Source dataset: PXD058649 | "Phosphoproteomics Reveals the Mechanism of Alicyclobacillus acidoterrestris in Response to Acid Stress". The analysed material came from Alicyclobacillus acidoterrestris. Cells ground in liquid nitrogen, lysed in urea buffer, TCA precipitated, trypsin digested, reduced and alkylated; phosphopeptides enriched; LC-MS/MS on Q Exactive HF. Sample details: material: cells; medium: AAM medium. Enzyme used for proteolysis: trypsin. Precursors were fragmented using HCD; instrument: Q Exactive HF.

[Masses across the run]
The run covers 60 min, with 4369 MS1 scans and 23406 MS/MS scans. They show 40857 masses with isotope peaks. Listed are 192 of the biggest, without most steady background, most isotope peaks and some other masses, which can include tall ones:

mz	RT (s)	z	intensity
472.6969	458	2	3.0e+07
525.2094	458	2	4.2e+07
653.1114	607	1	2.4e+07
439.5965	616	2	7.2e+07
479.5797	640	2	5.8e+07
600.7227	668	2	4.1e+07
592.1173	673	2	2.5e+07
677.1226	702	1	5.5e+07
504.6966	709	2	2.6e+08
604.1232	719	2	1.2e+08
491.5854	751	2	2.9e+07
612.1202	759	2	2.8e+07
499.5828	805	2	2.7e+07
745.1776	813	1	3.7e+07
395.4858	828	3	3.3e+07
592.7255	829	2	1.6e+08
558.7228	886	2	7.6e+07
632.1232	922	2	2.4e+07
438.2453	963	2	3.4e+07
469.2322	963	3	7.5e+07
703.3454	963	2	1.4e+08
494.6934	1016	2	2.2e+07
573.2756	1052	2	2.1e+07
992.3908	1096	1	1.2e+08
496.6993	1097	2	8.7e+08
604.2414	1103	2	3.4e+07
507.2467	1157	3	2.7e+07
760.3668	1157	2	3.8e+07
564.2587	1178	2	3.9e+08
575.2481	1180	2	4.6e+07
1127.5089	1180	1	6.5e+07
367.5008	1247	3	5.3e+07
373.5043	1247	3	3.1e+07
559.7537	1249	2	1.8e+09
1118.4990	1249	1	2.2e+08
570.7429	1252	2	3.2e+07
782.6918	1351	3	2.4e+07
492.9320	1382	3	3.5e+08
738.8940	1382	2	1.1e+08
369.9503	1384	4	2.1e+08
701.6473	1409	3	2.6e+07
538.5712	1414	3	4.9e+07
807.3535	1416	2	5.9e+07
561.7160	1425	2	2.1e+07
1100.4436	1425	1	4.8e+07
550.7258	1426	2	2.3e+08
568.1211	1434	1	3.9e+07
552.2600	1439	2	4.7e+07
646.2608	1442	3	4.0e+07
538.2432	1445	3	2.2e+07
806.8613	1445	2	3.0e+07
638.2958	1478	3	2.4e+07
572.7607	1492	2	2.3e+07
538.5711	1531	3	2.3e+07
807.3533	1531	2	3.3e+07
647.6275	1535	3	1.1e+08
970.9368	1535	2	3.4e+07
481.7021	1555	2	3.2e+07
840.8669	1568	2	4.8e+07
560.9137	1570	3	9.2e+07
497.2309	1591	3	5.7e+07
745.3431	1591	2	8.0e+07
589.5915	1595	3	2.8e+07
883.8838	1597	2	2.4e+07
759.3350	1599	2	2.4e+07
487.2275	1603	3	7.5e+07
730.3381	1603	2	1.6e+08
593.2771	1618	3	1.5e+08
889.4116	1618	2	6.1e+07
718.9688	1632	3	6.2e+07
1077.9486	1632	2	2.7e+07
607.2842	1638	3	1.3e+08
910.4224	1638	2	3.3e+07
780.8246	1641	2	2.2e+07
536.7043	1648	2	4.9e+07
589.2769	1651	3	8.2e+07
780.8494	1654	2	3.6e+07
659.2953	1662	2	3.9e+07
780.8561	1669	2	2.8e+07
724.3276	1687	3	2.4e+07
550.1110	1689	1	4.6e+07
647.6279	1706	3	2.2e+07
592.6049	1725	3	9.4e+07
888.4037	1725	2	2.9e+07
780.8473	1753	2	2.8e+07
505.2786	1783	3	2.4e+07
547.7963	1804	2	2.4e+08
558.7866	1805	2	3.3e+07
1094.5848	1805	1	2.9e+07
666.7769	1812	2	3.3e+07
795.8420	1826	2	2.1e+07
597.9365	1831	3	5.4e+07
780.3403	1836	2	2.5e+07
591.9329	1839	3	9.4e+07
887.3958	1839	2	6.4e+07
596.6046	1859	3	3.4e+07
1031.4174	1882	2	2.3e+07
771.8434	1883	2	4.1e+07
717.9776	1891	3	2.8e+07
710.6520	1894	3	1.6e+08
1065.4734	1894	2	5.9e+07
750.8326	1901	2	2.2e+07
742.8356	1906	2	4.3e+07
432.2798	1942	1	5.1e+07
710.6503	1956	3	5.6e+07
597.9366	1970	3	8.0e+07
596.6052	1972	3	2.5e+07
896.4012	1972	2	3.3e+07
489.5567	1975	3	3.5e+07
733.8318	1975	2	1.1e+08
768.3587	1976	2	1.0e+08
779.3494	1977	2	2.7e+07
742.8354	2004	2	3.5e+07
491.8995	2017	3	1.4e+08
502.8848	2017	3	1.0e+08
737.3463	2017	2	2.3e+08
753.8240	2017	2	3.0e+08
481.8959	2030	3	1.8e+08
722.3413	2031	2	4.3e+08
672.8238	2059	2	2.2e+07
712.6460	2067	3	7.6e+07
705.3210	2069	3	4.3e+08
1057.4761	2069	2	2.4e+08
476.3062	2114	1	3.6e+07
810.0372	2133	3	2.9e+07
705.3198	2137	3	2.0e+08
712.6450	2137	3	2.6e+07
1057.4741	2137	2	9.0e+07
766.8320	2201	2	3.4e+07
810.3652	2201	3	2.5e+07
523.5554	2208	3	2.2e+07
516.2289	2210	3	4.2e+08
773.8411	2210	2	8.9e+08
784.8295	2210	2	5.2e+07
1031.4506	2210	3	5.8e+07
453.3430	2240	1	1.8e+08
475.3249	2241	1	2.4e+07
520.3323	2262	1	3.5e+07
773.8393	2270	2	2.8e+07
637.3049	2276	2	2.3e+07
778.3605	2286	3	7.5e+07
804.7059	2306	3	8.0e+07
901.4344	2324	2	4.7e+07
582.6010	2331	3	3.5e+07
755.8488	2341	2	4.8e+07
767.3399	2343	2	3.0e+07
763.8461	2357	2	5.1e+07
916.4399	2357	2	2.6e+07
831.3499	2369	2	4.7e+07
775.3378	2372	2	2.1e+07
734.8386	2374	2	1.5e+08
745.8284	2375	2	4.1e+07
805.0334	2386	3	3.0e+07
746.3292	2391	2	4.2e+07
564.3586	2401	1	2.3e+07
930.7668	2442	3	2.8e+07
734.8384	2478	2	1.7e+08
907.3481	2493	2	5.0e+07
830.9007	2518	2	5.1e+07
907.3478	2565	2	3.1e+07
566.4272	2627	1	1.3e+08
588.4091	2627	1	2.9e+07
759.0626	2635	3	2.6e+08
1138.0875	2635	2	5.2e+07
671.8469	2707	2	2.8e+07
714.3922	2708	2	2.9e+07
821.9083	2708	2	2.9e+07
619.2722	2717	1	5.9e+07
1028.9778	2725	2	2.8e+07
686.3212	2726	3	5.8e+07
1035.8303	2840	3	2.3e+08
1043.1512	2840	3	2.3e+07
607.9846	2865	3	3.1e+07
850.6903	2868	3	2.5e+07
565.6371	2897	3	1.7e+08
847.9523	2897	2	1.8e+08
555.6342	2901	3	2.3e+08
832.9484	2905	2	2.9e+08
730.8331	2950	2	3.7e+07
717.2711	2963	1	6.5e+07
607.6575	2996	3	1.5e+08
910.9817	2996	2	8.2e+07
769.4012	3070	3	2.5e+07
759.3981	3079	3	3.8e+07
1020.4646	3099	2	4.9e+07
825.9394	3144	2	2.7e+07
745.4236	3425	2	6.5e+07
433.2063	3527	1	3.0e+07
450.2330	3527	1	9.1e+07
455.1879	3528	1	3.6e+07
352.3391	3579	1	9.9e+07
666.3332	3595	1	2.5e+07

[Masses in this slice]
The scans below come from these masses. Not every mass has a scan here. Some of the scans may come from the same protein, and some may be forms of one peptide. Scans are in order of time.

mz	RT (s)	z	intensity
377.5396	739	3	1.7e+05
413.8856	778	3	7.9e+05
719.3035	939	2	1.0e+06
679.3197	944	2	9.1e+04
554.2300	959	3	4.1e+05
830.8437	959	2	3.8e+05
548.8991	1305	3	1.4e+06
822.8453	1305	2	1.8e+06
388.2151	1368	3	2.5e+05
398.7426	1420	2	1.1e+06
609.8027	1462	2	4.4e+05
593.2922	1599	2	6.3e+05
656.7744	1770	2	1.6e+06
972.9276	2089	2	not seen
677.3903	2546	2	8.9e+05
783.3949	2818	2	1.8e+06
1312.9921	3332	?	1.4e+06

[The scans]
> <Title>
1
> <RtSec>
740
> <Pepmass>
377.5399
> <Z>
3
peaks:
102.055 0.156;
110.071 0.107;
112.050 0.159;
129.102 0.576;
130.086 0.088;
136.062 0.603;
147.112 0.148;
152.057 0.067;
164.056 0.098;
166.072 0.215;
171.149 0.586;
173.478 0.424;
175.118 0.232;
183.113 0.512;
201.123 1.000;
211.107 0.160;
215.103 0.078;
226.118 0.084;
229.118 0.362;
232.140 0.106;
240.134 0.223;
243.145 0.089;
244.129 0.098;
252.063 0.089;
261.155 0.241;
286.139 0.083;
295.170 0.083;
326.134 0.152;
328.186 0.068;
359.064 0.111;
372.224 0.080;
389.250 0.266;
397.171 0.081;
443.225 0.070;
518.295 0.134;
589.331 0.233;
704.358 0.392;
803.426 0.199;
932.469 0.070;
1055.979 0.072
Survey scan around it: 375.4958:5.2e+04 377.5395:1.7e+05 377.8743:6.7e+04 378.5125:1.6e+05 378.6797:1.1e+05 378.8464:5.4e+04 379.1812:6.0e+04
Top hit: VVEVDAEKNK
P(correct): 99%
Ions assigned: 102.055 Imm-E | 129.102 y1-18 | 130.086 y1-17 | 147.112 y1 | 171.149 a2 | 243.145 y2-18 | 244.129 y2-17 | 261.155 y2 | 286.139 VDA internal | 295.170 y5(2+) | 328.186 b3 | 372.224 y3-17 | 389.250 y3 | 443.225 AEKN internal | 518.295 y4 | 589.331 y5 | 704.358 y6 | 803.426 y7 | 932.469 y8

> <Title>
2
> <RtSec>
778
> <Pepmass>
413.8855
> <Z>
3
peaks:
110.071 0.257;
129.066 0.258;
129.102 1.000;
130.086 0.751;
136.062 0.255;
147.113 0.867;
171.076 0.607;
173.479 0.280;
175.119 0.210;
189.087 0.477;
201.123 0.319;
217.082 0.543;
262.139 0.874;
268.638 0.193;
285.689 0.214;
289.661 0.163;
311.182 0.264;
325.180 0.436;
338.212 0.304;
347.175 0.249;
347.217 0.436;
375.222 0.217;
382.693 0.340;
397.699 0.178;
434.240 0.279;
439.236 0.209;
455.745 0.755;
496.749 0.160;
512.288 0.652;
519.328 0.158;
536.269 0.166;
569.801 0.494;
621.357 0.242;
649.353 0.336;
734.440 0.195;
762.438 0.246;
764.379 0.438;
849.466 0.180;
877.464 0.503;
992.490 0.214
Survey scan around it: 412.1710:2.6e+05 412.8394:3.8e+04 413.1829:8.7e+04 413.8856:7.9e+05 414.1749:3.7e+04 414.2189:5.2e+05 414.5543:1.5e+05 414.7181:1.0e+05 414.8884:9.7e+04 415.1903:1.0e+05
Top hit: TDIGRHNALDK
P(correct): 99%
Ions assigned: 110.071 Imm-H | 129.102 y1-18 | 130.086 y1-17 | 147.113 y1 | 189.087 a2 | 217.082 b2 | 262.139 y2 | 375.222 y3 | 397.699 b7(2+) | 455.745 y8(2+) | 512.288 y9(2+) | 569.801 y10(2+)

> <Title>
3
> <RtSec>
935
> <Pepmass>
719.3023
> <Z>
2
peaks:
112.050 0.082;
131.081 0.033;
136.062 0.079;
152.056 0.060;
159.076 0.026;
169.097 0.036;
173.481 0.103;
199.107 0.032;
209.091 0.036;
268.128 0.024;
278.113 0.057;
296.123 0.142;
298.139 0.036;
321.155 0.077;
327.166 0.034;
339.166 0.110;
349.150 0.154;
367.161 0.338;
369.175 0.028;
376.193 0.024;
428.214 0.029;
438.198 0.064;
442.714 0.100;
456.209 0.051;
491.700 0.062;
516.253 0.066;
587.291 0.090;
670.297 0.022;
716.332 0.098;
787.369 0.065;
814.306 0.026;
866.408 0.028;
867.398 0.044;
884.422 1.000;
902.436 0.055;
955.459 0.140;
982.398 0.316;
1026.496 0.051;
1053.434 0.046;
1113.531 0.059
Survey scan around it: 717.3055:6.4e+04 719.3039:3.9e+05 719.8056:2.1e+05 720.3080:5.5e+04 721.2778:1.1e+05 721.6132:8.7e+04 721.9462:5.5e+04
Top hit: EPSAAPAEAAS(ph)SNR
P(correct): 90%
Could also be: EPSAAPAEAASS(ph)NR 10%
Ions assigned under the best match: 131.081 SA-28 internal | 159.076 SA internal | 169.097 AP internal | 199.107 a2 | 209.091 b2-18 | 296.123 b3-18 | 298.139 PAE internal | 327.166 PSAA internal | 367.161 b4-18 | 369.175 APAE internal | 376.193 y3 | 428.214 a5 | 438.198 b5-18 | 442.714 y9-98(2+) | 456.209 b5 | 491.700 y9(2+) | 516.253 y5-98 | 587.291 y6-98 | 716.332 y7-98 | 787.369 y8-98 | 814.306 y7 | 884.422 y9-98 | 955.459 y10-98 | 982.398 y9 | 1026.496 y11-98 | 1053.434 y10 | 1113.531 y12-98

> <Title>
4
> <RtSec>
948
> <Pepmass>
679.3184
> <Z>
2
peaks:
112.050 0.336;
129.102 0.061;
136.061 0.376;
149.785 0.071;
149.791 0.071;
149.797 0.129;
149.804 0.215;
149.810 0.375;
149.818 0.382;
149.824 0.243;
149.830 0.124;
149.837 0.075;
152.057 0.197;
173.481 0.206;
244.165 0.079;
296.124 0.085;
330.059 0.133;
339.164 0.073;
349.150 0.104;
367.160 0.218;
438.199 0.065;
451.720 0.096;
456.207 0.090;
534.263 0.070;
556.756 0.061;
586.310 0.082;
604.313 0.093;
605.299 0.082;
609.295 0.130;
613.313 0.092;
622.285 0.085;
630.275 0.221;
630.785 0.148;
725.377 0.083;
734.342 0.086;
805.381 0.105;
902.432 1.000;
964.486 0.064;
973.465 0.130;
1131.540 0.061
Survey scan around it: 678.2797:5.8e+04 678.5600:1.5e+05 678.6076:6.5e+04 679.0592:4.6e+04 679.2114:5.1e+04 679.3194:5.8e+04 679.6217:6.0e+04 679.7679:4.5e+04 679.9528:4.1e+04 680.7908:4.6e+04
Compared with scan 3, this peptide measures about 79.97 Da lighter. The peaks in common include scan 3's b5. Shifted by that mass, divided by the ion's charge: that scan's y7 to 734.342, y9 to 902.432, y9(2+) to 451.720, y10 to 973.465.
Top hit: EPSAAPAEAASSNR
P(correct): 99%
Ions assigned: 296.124 b3-18 | 367.160 b4-18 | 438.199 b5-18 | 451.720 y9(2+) | 456.207 b5 | 534.263 y5 | 605.299 y6 | 734.342 y7 | 805.381 y8 | 902.432 y9 | 973.465 y10 | 1131.540 y12

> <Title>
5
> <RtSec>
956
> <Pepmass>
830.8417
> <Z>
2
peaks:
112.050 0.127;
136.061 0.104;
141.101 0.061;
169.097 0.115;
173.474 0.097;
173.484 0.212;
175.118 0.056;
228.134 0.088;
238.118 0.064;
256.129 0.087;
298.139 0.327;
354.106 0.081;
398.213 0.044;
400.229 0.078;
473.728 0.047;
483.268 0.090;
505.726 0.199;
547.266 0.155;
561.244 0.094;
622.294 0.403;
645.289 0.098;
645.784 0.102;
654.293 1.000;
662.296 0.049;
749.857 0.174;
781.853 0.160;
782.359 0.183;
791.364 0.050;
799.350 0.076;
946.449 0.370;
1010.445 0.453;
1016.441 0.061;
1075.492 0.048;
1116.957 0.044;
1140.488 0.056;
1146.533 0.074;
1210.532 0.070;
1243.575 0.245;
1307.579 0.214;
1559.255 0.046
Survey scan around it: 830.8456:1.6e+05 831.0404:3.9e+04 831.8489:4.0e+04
Top hit: S(ph)SVPAEPNHDM(ox)PQR
P(correct): 75%
Could also be: SS(ph)VPAEPNHDM(ox)PQR 20%
Ions assigned under the best match: 141.101 PA-28 internal | 169.097 PA internal | 175.118 y1 | 256.129 b3-98 | 298.139 PAE internal | 354.106 b3 | 400.229 y3 | 473.728 y8-64(2+) | 483.268 y4-64 | 505.726 y8(2+) | 547.266 y4 | 561.244 y9-18(2+) | 622.294 y11-64(2+) | 645.289 y11-18(2+) | 645.784 y11-17(2+) | 654.293 y11(2+) | 662.296 y5 | 781.853 precursor-98(2+) | 782.359 precursor-98(2+) isotope | 799.350 y6 | 946.449 y8-64 | 1010.445 y8 | 1016.441 b10-98 | 1075.492 y9-64 | 1146.533 y10-64 | 1210.532 y10 | 1243.575 y11-64 | 1307.579 y11

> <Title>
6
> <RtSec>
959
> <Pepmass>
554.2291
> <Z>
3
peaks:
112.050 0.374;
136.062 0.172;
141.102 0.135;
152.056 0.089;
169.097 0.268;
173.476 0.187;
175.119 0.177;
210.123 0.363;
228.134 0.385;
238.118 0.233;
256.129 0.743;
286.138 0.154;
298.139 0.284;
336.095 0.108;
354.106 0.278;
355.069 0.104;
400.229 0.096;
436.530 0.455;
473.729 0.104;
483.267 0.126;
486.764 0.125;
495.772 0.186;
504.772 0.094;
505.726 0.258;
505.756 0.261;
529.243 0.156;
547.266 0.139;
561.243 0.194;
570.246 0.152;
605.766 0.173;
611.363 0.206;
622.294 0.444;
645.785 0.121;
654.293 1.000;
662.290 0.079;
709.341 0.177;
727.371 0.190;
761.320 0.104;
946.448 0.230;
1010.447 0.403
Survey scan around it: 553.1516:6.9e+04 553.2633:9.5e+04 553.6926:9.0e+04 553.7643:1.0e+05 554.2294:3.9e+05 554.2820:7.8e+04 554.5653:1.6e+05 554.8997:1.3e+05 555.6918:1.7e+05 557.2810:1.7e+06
Top hit: S(ph)SVPAEPNHDM(ox)PQR
P(correct): 70%
Could also be: SS(ph)VPAEPNHDM(ox)PQR 30%
Ions assigned under the best match: 141.102 PA-28 internal | 169.097 PA internal | 175.119 y1 | 256.129 b3-98 | 298.139 PAE internal | 336.095 b3-18 | 354.106 b3 | 400.229 y3 | 436.530 y11(3+) | 473.729 y8-64(2+) | 483.267 y4-64 | 505.726 y8(2+) | 547.266 y4 | 561.243 y9-18(2+) | 570.246 y9(2+) | 605.766 y10(2+) | 622.294 y11-64(2+) | 645.785 y11-17(2+) | 654.293 y11(2+) | 662.290 y5 | 946.448 y8-64 | 1010.447 y8

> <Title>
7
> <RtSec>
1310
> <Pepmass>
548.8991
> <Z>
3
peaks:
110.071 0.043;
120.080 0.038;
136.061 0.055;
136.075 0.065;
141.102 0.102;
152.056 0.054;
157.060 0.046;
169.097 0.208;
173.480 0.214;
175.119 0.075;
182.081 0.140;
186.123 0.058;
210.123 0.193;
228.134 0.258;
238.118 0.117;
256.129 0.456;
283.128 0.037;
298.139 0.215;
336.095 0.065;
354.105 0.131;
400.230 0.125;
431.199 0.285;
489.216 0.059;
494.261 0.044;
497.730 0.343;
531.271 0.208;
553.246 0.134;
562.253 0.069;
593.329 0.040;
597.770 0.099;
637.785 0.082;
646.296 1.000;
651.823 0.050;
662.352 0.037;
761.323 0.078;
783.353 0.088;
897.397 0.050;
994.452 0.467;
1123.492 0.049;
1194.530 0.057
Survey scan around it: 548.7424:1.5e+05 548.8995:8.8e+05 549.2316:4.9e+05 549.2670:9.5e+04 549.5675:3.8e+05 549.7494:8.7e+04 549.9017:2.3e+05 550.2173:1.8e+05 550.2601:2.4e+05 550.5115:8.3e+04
Top hit: S(ph)SVPAEPNHDMPQR
P(correct): 50%
Could also be: SS(ph)VPAEPNHDMPQR 45%
Ions assigned under the best match: 110.071 Imm-H | 141.102 PA-28 internal | 157.060 b2-98 | 169.097 PA internal | 175.119 y1 | 256.129 b3-98 | 298.139 PAE internal | 336.095 b3-18 | 354.105 b3 | 400.230 y3 | 431.199 y11(3+) | 489.216 y8-17(2+) | 497.730 y8(2+) | 531.271 y4 | 553.246 y9-18(2+) | 562.253 y9(2+) | 597.770 y10(2+) | 637.785 y11-17(2+) | 646.296 y5 | 783.353 y6 | 897.397 y7 | 994.452 y8 | 1123.492 y9 | 1194.530 y10

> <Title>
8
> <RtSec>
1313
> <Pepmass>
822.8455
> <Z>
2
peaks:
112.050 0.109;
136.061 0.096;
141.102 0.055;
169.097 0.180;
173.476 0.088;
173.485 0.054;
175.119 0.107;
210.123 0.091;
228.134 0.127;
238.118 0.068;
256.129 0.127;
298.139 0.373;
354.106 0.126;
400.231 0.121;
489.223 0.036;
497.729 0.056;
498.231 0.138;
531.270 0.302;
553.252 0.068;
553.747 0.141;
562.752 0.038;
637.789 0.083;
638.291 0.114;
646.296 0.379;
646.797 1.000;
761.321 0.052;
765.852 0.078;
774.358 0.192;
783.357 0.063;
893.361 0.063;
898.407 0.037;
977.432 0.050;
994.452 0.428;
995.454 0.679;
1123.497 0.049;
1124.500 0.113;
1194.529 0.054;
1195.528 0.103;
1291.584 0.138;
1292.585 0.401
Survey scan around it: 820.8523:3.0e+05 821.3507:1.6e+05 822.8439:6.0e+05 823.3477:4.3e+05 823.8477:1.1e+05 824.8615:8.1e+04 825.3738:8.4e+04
Top hit: S(ph)SVPAEPNHDMPQR
P(correct): 65%
Could also be: SS(ph)VPAEPNHDMPQR 30%
Ions assigned under the best match: 175.119 y1 | 256.129 b3-98 | 298.139 PAE internal | 354.106 b3 | 400.231 y3 | 497.729 y8(2+) | 531.270 y4 | 637.789 y11-17(2+) | 638.291 y11-17(2+) isotope | 646.296 y5 | 783.357 y6 | 977.432 y8-17 | 994.452 y8 | 1123.497 y9 | 1194.529 y10 | 1291.584 y11

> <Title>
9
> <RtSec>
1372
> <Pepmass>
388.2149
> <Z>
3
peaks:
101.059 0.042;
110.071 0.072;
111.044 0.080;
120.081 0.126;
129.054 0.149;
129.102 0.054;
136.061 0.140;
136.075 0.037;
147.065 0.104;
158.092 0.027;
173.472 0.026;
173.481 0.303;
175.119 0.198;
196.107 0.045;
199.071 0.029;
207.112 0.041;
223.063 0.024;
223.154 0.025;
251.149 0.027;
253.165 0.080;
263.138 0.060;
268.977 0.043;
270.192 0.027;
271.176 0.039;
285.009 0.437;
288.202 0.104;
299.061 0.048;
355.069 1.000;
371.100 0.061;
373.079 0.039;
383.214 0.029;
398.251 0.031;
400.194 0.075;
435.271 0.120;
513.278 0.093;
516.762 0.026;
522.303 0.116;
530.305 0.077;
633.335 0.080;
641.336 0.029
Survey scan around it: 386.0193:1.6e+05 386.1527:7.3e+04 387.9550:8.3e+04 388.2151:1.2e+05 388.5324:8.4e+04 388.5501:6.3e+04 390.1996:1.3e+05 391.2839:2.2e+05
Top hit: IRQDQSFIR
P(correct): 99%
Ions assigned: 120.081 Imm-F | 158.092 y1-17 | 175.119 y1 | 253.165 b2-17 | 270.192 b2 | 271.176 y2-17 | 288.202 y2 | 398.251 b3 | 400.194 RQD internal | 435.271 y3 | 513.278 b4 | 516.762 y8-17(2+) | 522.303 y4 | 633.335 y5-17 | 641.336 b5

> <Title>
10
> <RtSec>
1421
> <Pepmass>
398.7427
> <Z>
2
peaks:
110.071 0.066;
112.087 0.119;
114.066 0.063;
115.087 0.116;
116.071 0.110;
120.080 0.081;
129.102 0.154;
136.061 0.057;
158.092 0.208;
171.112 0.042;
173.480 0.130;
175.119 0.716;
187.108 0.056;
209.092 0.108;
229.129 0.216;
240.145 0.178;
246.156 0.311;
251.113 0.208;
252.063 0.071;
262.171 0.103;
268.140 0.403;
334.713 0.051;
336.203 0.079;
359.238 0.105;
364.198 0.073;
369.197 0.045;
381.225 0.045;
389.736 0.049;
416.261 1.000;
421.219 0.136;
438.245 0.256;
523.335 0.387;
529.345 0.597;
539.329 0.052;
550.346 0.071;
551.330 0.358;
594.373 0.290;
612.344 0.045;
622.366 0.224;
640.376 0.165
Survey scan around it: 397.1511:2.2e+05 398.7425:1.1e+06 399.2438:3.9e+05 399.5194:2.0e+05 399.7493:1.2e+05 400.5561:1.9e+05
Top hit: (pyro)-QRIGIAR
P(correct): 99%
Ions assigned: 112.087 Imm-R-17 | 158.092 y1-17 | 171.112 IG internal | 175.119 y1 | 229.129 y2-17 | 240.145 a2 | 246.156 y2 | 251.113 b2-17 | 268.140 b2 | 334.713 y6-17(2+) | 359.238 y3 | 364.198 b3-17 | 381.225 b3 | 389.736 precursor-18(2+) | 416.261 y4 | 421.219 b4-17 | 438.245 b4 | 523.335 a5 | 529.345 y5 | 551.330 b5 | 594.373 a6 | 622.366 b6

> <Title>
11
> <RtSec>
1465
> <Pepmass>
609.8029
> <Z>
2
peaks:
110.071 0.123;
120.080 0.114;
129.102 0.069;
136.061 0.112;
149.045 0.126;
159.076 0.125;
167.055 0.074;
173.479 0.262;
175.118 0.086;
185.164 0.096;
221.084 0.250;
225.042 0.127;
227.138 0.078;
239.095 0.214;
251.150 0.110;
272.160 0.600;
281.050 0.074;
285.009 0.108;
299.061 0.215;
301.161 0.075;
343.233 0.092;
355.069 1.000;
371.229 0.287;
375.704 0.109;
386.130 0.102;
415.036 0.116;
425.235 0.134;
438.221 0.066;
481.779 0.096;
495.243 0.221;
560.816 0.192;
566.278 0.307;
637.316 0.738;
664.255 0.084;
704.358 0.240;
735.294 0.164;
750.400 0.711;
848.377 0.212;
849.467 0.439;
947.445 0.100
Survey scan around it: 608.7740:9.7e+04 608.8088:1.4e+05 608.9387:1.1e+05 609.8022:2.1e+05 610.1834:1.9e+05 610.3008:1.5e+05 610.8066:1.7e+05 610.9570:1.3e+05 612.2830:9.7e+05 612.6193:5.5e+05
Top hit: SAIVLAAGHGS(ph)R
P(correct): 99%
Ions assigned: 110.071 Imm-H | 159.076 b2 | 175.118 y1 | 272.160 b3 | 301.161 y3-98 | 343.233 a4 | 371.229 b4 | 375.704 y8-98(2+) | 425.235 y9-98(2+) | 438.221 y4-98 | 481.779 y10-98(2+) | 495.243 y5-98 | 560.816 precursor-98(2+) | 637.316 y7-98 | 664.255 y6 | 735.294 y7 | 750.400 y8-98 | 848.377 y8 | 849.467 y9-98 | 947.445 y9

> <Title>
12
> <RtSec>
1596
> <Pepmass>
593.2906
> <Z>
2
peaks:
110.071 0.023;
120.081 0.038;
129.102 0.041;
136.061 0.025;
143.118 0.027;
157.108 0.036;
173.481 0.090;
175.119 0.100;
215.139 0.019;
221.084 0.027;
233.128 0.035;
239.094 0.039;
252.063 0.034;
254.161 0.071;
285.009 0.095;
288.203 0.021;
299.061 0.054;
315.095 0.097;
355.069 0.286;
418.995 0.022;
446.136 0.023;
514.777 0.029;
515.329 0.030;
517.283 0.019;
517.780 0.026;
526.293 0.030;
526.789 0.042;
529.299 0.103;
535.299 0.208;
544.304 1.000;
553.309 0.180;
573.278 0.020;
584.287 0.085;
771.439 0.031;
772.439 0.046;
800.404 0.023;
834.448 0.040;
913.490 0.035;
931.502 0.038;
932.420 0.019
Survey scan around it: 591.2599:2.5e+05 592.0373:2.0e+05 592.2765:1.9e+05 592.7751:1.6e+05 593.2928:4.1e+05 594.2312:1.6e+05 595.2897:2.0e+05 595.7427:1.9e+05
Top hit: RPYSS(ph)GGILR
P(correct): 30%
Could also be: RPYS(ph)SGGILR 15%; another sequence or form 55%
Ions assigned under the best match: 157.108 y1-18 | 175.119 y1 | 254.161 b2 | 288.203 y2 | 515.329 y5 | 544.304 precursor-98(2+) | 573.278 b5-98 | 584.287 precursor-18(2+) | 800.404 b8-98 | 834.448 y8-98 | 913.490 b9-98 | 931.502 y9-98 | 932.420 y8

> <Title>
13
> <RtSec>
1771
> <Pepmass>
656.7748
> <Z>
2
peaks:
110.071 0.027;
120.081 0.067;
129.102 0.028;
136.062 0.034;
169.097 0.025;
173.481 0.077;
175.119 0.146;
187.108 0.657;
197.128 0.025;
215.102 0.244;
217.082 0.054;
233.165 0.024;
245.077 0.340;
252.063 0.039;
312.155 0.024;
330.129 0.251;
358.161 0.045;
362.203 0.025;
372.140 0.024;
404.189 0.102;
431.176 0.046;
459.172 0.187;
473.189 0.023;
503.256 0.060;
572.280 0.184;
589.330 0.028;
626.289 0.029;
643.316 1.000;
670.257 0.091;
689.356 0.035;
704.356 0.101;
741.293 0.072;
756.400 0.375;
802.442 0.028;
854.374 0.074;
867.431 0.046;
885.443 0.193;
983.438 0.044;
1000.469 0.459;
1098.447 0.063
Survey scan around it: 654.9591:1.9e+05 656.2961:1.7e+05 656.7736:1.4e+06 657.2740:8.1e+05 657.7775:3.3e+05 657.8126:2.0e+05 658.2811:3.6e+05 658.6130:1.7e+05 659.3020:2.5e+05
Top hit: DVDEIAS(ph)VNDR
P(correct): 99%
Ions assigned: 175.119 y1 | 187.108 a2 | 215.102 b2 | 217.082 DE-28 internal | 245.077 DE internal | 330.129 b3 | 358.161 DEI internal | 404.189 y3 | 431.176 a4 | 459.172 b4 | 503.256 y4 | 572.280 y5-98 | 643.316 y6-98 | 670.257 y5 | 741.293 y6 | 756.400 y7-98 | 854.374 y7 | 885.443 y8-98 | 1000.469 y9-98 | 1098.447 y9

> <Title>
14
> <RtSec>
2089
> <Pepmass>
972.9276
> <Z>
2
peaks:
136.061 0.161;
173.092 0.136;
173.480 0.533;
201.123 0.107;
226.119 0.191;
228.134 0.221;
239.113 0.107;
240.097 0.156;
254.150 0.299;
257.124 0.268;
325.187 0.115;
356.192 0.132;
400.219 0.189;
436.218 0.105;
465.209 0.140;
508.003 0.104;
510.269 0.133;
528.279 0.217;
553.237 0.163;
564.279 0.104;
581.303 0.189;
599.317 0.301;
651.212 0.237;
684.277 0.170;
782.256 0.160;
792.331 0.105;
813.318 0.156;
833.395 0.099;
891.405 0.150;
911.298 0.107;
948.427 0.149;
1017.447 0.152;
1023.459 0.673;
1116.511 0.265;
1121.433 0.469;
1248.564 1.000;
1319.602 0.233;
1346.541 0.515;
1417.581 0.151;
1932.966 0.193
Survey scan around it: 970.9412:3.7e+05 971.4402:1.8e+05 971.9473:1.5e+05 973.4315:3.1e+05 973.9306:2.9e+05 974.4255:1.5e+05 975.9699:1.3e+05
Top hit: ATVQQAPQPIEMHDS(ph)VGG
P(correct): 90%
Ions assigned: 173.092 b2 | 201.123 TV internal | 226.119 PQ internal | 228.134 VQ internal | 254.150 b3-18 | 257.124 QQ internal | 356.192 VQQ internal | 400.219 b4 | 510.269 b5-18 | 528.279 b5 | 553.237 y6-98 | 581.303 b6-18 | 599.317 b6 | 651.212 y6 | 684.277 y7-98 | 782.256 y7 | 813.318 y8-98 | 911.298 y8 | 1023.459 y10-98 | 1121.433 y10 | 1248.564 y12-98 | 1319.602 y13-98 | 1346.541 y12 | 1417.581 y13

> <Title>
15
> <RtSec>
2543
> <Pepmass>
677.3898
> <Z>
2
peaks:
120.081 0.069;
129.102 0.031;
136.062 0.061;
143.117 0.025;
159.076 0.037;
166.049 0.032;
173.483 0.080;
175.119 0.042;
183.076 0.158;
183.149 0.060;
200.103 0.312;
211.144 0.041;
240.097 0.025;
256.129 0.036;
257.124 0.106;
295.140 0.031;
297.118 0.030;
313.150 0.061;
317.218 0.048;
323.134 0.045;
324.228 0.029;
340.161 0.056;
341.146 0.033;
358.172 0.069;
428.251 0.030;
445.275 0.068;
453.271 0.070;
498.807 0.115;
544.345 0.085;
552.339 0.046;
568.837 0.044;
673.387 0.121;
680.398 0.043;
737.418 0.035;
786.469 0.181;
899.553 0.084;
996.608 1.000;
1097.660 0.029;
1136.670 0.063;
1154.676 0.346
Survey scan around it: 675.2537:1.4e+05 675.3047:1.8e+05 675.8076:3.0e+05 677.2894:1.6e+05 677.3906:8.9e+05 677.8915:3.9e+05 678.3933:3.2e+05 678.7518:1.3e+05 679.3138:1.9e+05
Top hit: AQGTPLLEVQGLK
P(correct): 99%
Ions assigned: 129.102 y1-18 | 159.076 GT internal | 183.076 b2-17 | 183.149 PL-28 internal | 200.103 b2 | 211.144 PL internal | 240.097 b3-17 | 256.129 GTP internal | 257.124 b3 | 317.218 y3 | 324.228 PLL internal | 340.161 b4-18 | 341.146 b4-17 | 358.172 b4 | 428.251 y4-17 | 445.275 y4 | 453.271 PLLE internal | 498.807 y9(2+) | 544.345 y5 | 552.339 PLLEV internal | 568.837 y11-18(2+) | 673.387 y6 | 680.398 PLLEVQ internal | 786.469 y7 | 899.553 y8 | 996.608 y9 | 1097.660 y10 | 1136.670 y11-18 | 1154.676 y11

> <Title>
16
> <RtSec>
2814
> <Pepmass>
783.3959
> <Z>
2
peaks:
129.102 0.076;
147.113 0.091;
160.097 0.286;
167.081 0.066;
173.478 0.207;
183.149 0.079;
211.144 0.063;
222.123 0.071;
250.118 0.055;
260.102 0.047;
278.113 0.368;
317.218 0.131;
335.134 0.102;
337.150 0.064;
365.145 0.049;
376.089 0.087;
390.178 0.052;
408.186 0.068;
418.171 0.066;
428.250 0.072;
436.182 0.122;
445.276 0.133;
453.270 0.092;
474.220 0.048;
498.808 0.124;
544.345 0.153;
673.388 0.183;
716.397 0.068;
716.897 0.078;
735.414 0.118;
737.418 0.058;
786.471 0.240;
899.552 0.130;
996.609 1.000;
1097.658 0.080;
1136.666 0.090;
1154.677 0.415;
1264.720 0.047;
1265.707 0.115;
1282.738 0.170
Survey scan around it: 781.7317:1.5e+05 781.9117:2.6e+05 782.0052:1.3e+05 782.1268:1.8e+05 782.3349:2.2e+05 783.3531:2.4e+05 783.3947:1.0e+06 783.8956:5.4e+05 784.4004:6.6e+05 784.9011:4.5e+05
Top hit: MAQGT(ph)PLLEVQGLK with an M+1 precursor
P(correct): 99%
Ions assigned: 129.102 y1-18 | 147.113 y1 | 183.149 PL-28 internal | 211.144 PL internal | 317.218 y3 | 428.250 y4-17 | 445.276 y4 | 453.270 PLLE internal | 498.808 y9(2+) | 544.345 y5 | 673.388 y6 | 786.471 y7 | 899.552 y8 | 996.609 y9 | 1136.666 y11-98 | 1264.720 y12-98

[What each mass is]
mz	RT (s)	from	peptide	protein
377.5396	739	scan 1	VVEVDAEKNK	rpsA
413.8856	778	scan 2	TDIGRHNALDK	fdhD
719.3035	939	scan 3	EPSAAPAEAAS(ph)SNR (site uncertain)	rpsA
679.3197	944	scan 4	EPSAAPAEAASSNR	rpsA
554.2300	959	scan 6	S(ph)SVPAEPNHDM(ox)PQR (site uncertain)	fdhD
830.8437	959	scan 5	S(ph)SVPAEPNHDM(ox)PQR (site uncertain)	fdhD
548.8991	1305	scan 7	S(ph)SVPAEPNHDMPQR (site uncertain)	fdhD
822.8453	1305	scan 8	S(ph)SVPAEPNHDMPQR (site uncertain)	fdhD
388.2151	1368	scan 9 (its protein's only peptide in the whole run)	IRQDQSFIR	CBS domain-containing protein (T0BFA8) (rests on one peptide)
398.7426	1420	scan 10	(pyro)-QRIGIAR	Dipeptide ABC transporter ATP-binding protein (T0D9T0)
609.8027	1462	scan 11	SAIVLAAGHGS(ph)R	glmU
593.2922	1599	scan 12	RPYSS(ph)GGILR (only a guess)	ABC transporter ATP-binding protein (T0BUQ0), if the peptide is right
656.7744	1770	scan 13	DVDEIAS(ph)VNDR	glmU
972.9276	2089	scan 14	ATVQQAPQPIEMHDS(ph)VGG	secA
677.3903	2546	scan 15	AQGTPLLEVQGLK	Dipeptide ABC transporter ATP-binding protein (T0D9T0)
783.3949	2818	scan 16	MAQGT(ph)PLLEVQGLK with an M+1 precursor	Dipeptide ABC transporter ATP-binding protein (T0D9T0)
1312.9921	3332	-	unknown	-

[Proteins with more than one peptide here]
- Scans 1, 3 and 4: 2 peptides of 30S ribosomal protein S1 (rpsA, T0CTC1). These scans cover residues 154-163 and 345-358 of its 391 residues.
- Scans 2, 5, 6, 7 and 8: 2 peptides of Sulfur carrier protein FdhD (fdhD, T0C9P1). These scans cover residues 2-15 and 182-192 of its 272 residues.
- Scans 10, 15 and 16: 3 peptides of Dipeptide ABC transporter ATP-binding protein (K1I37_08295, T0D9T0). These scans cover residues 1-14 and 164-170 of its 323 residues.
- Scans 11 and 13: 2 peptides of Bifunctional protein GlmU (glmU, T0DP88). These scans cover residues 4-15 and 219-229 of its 470 residues.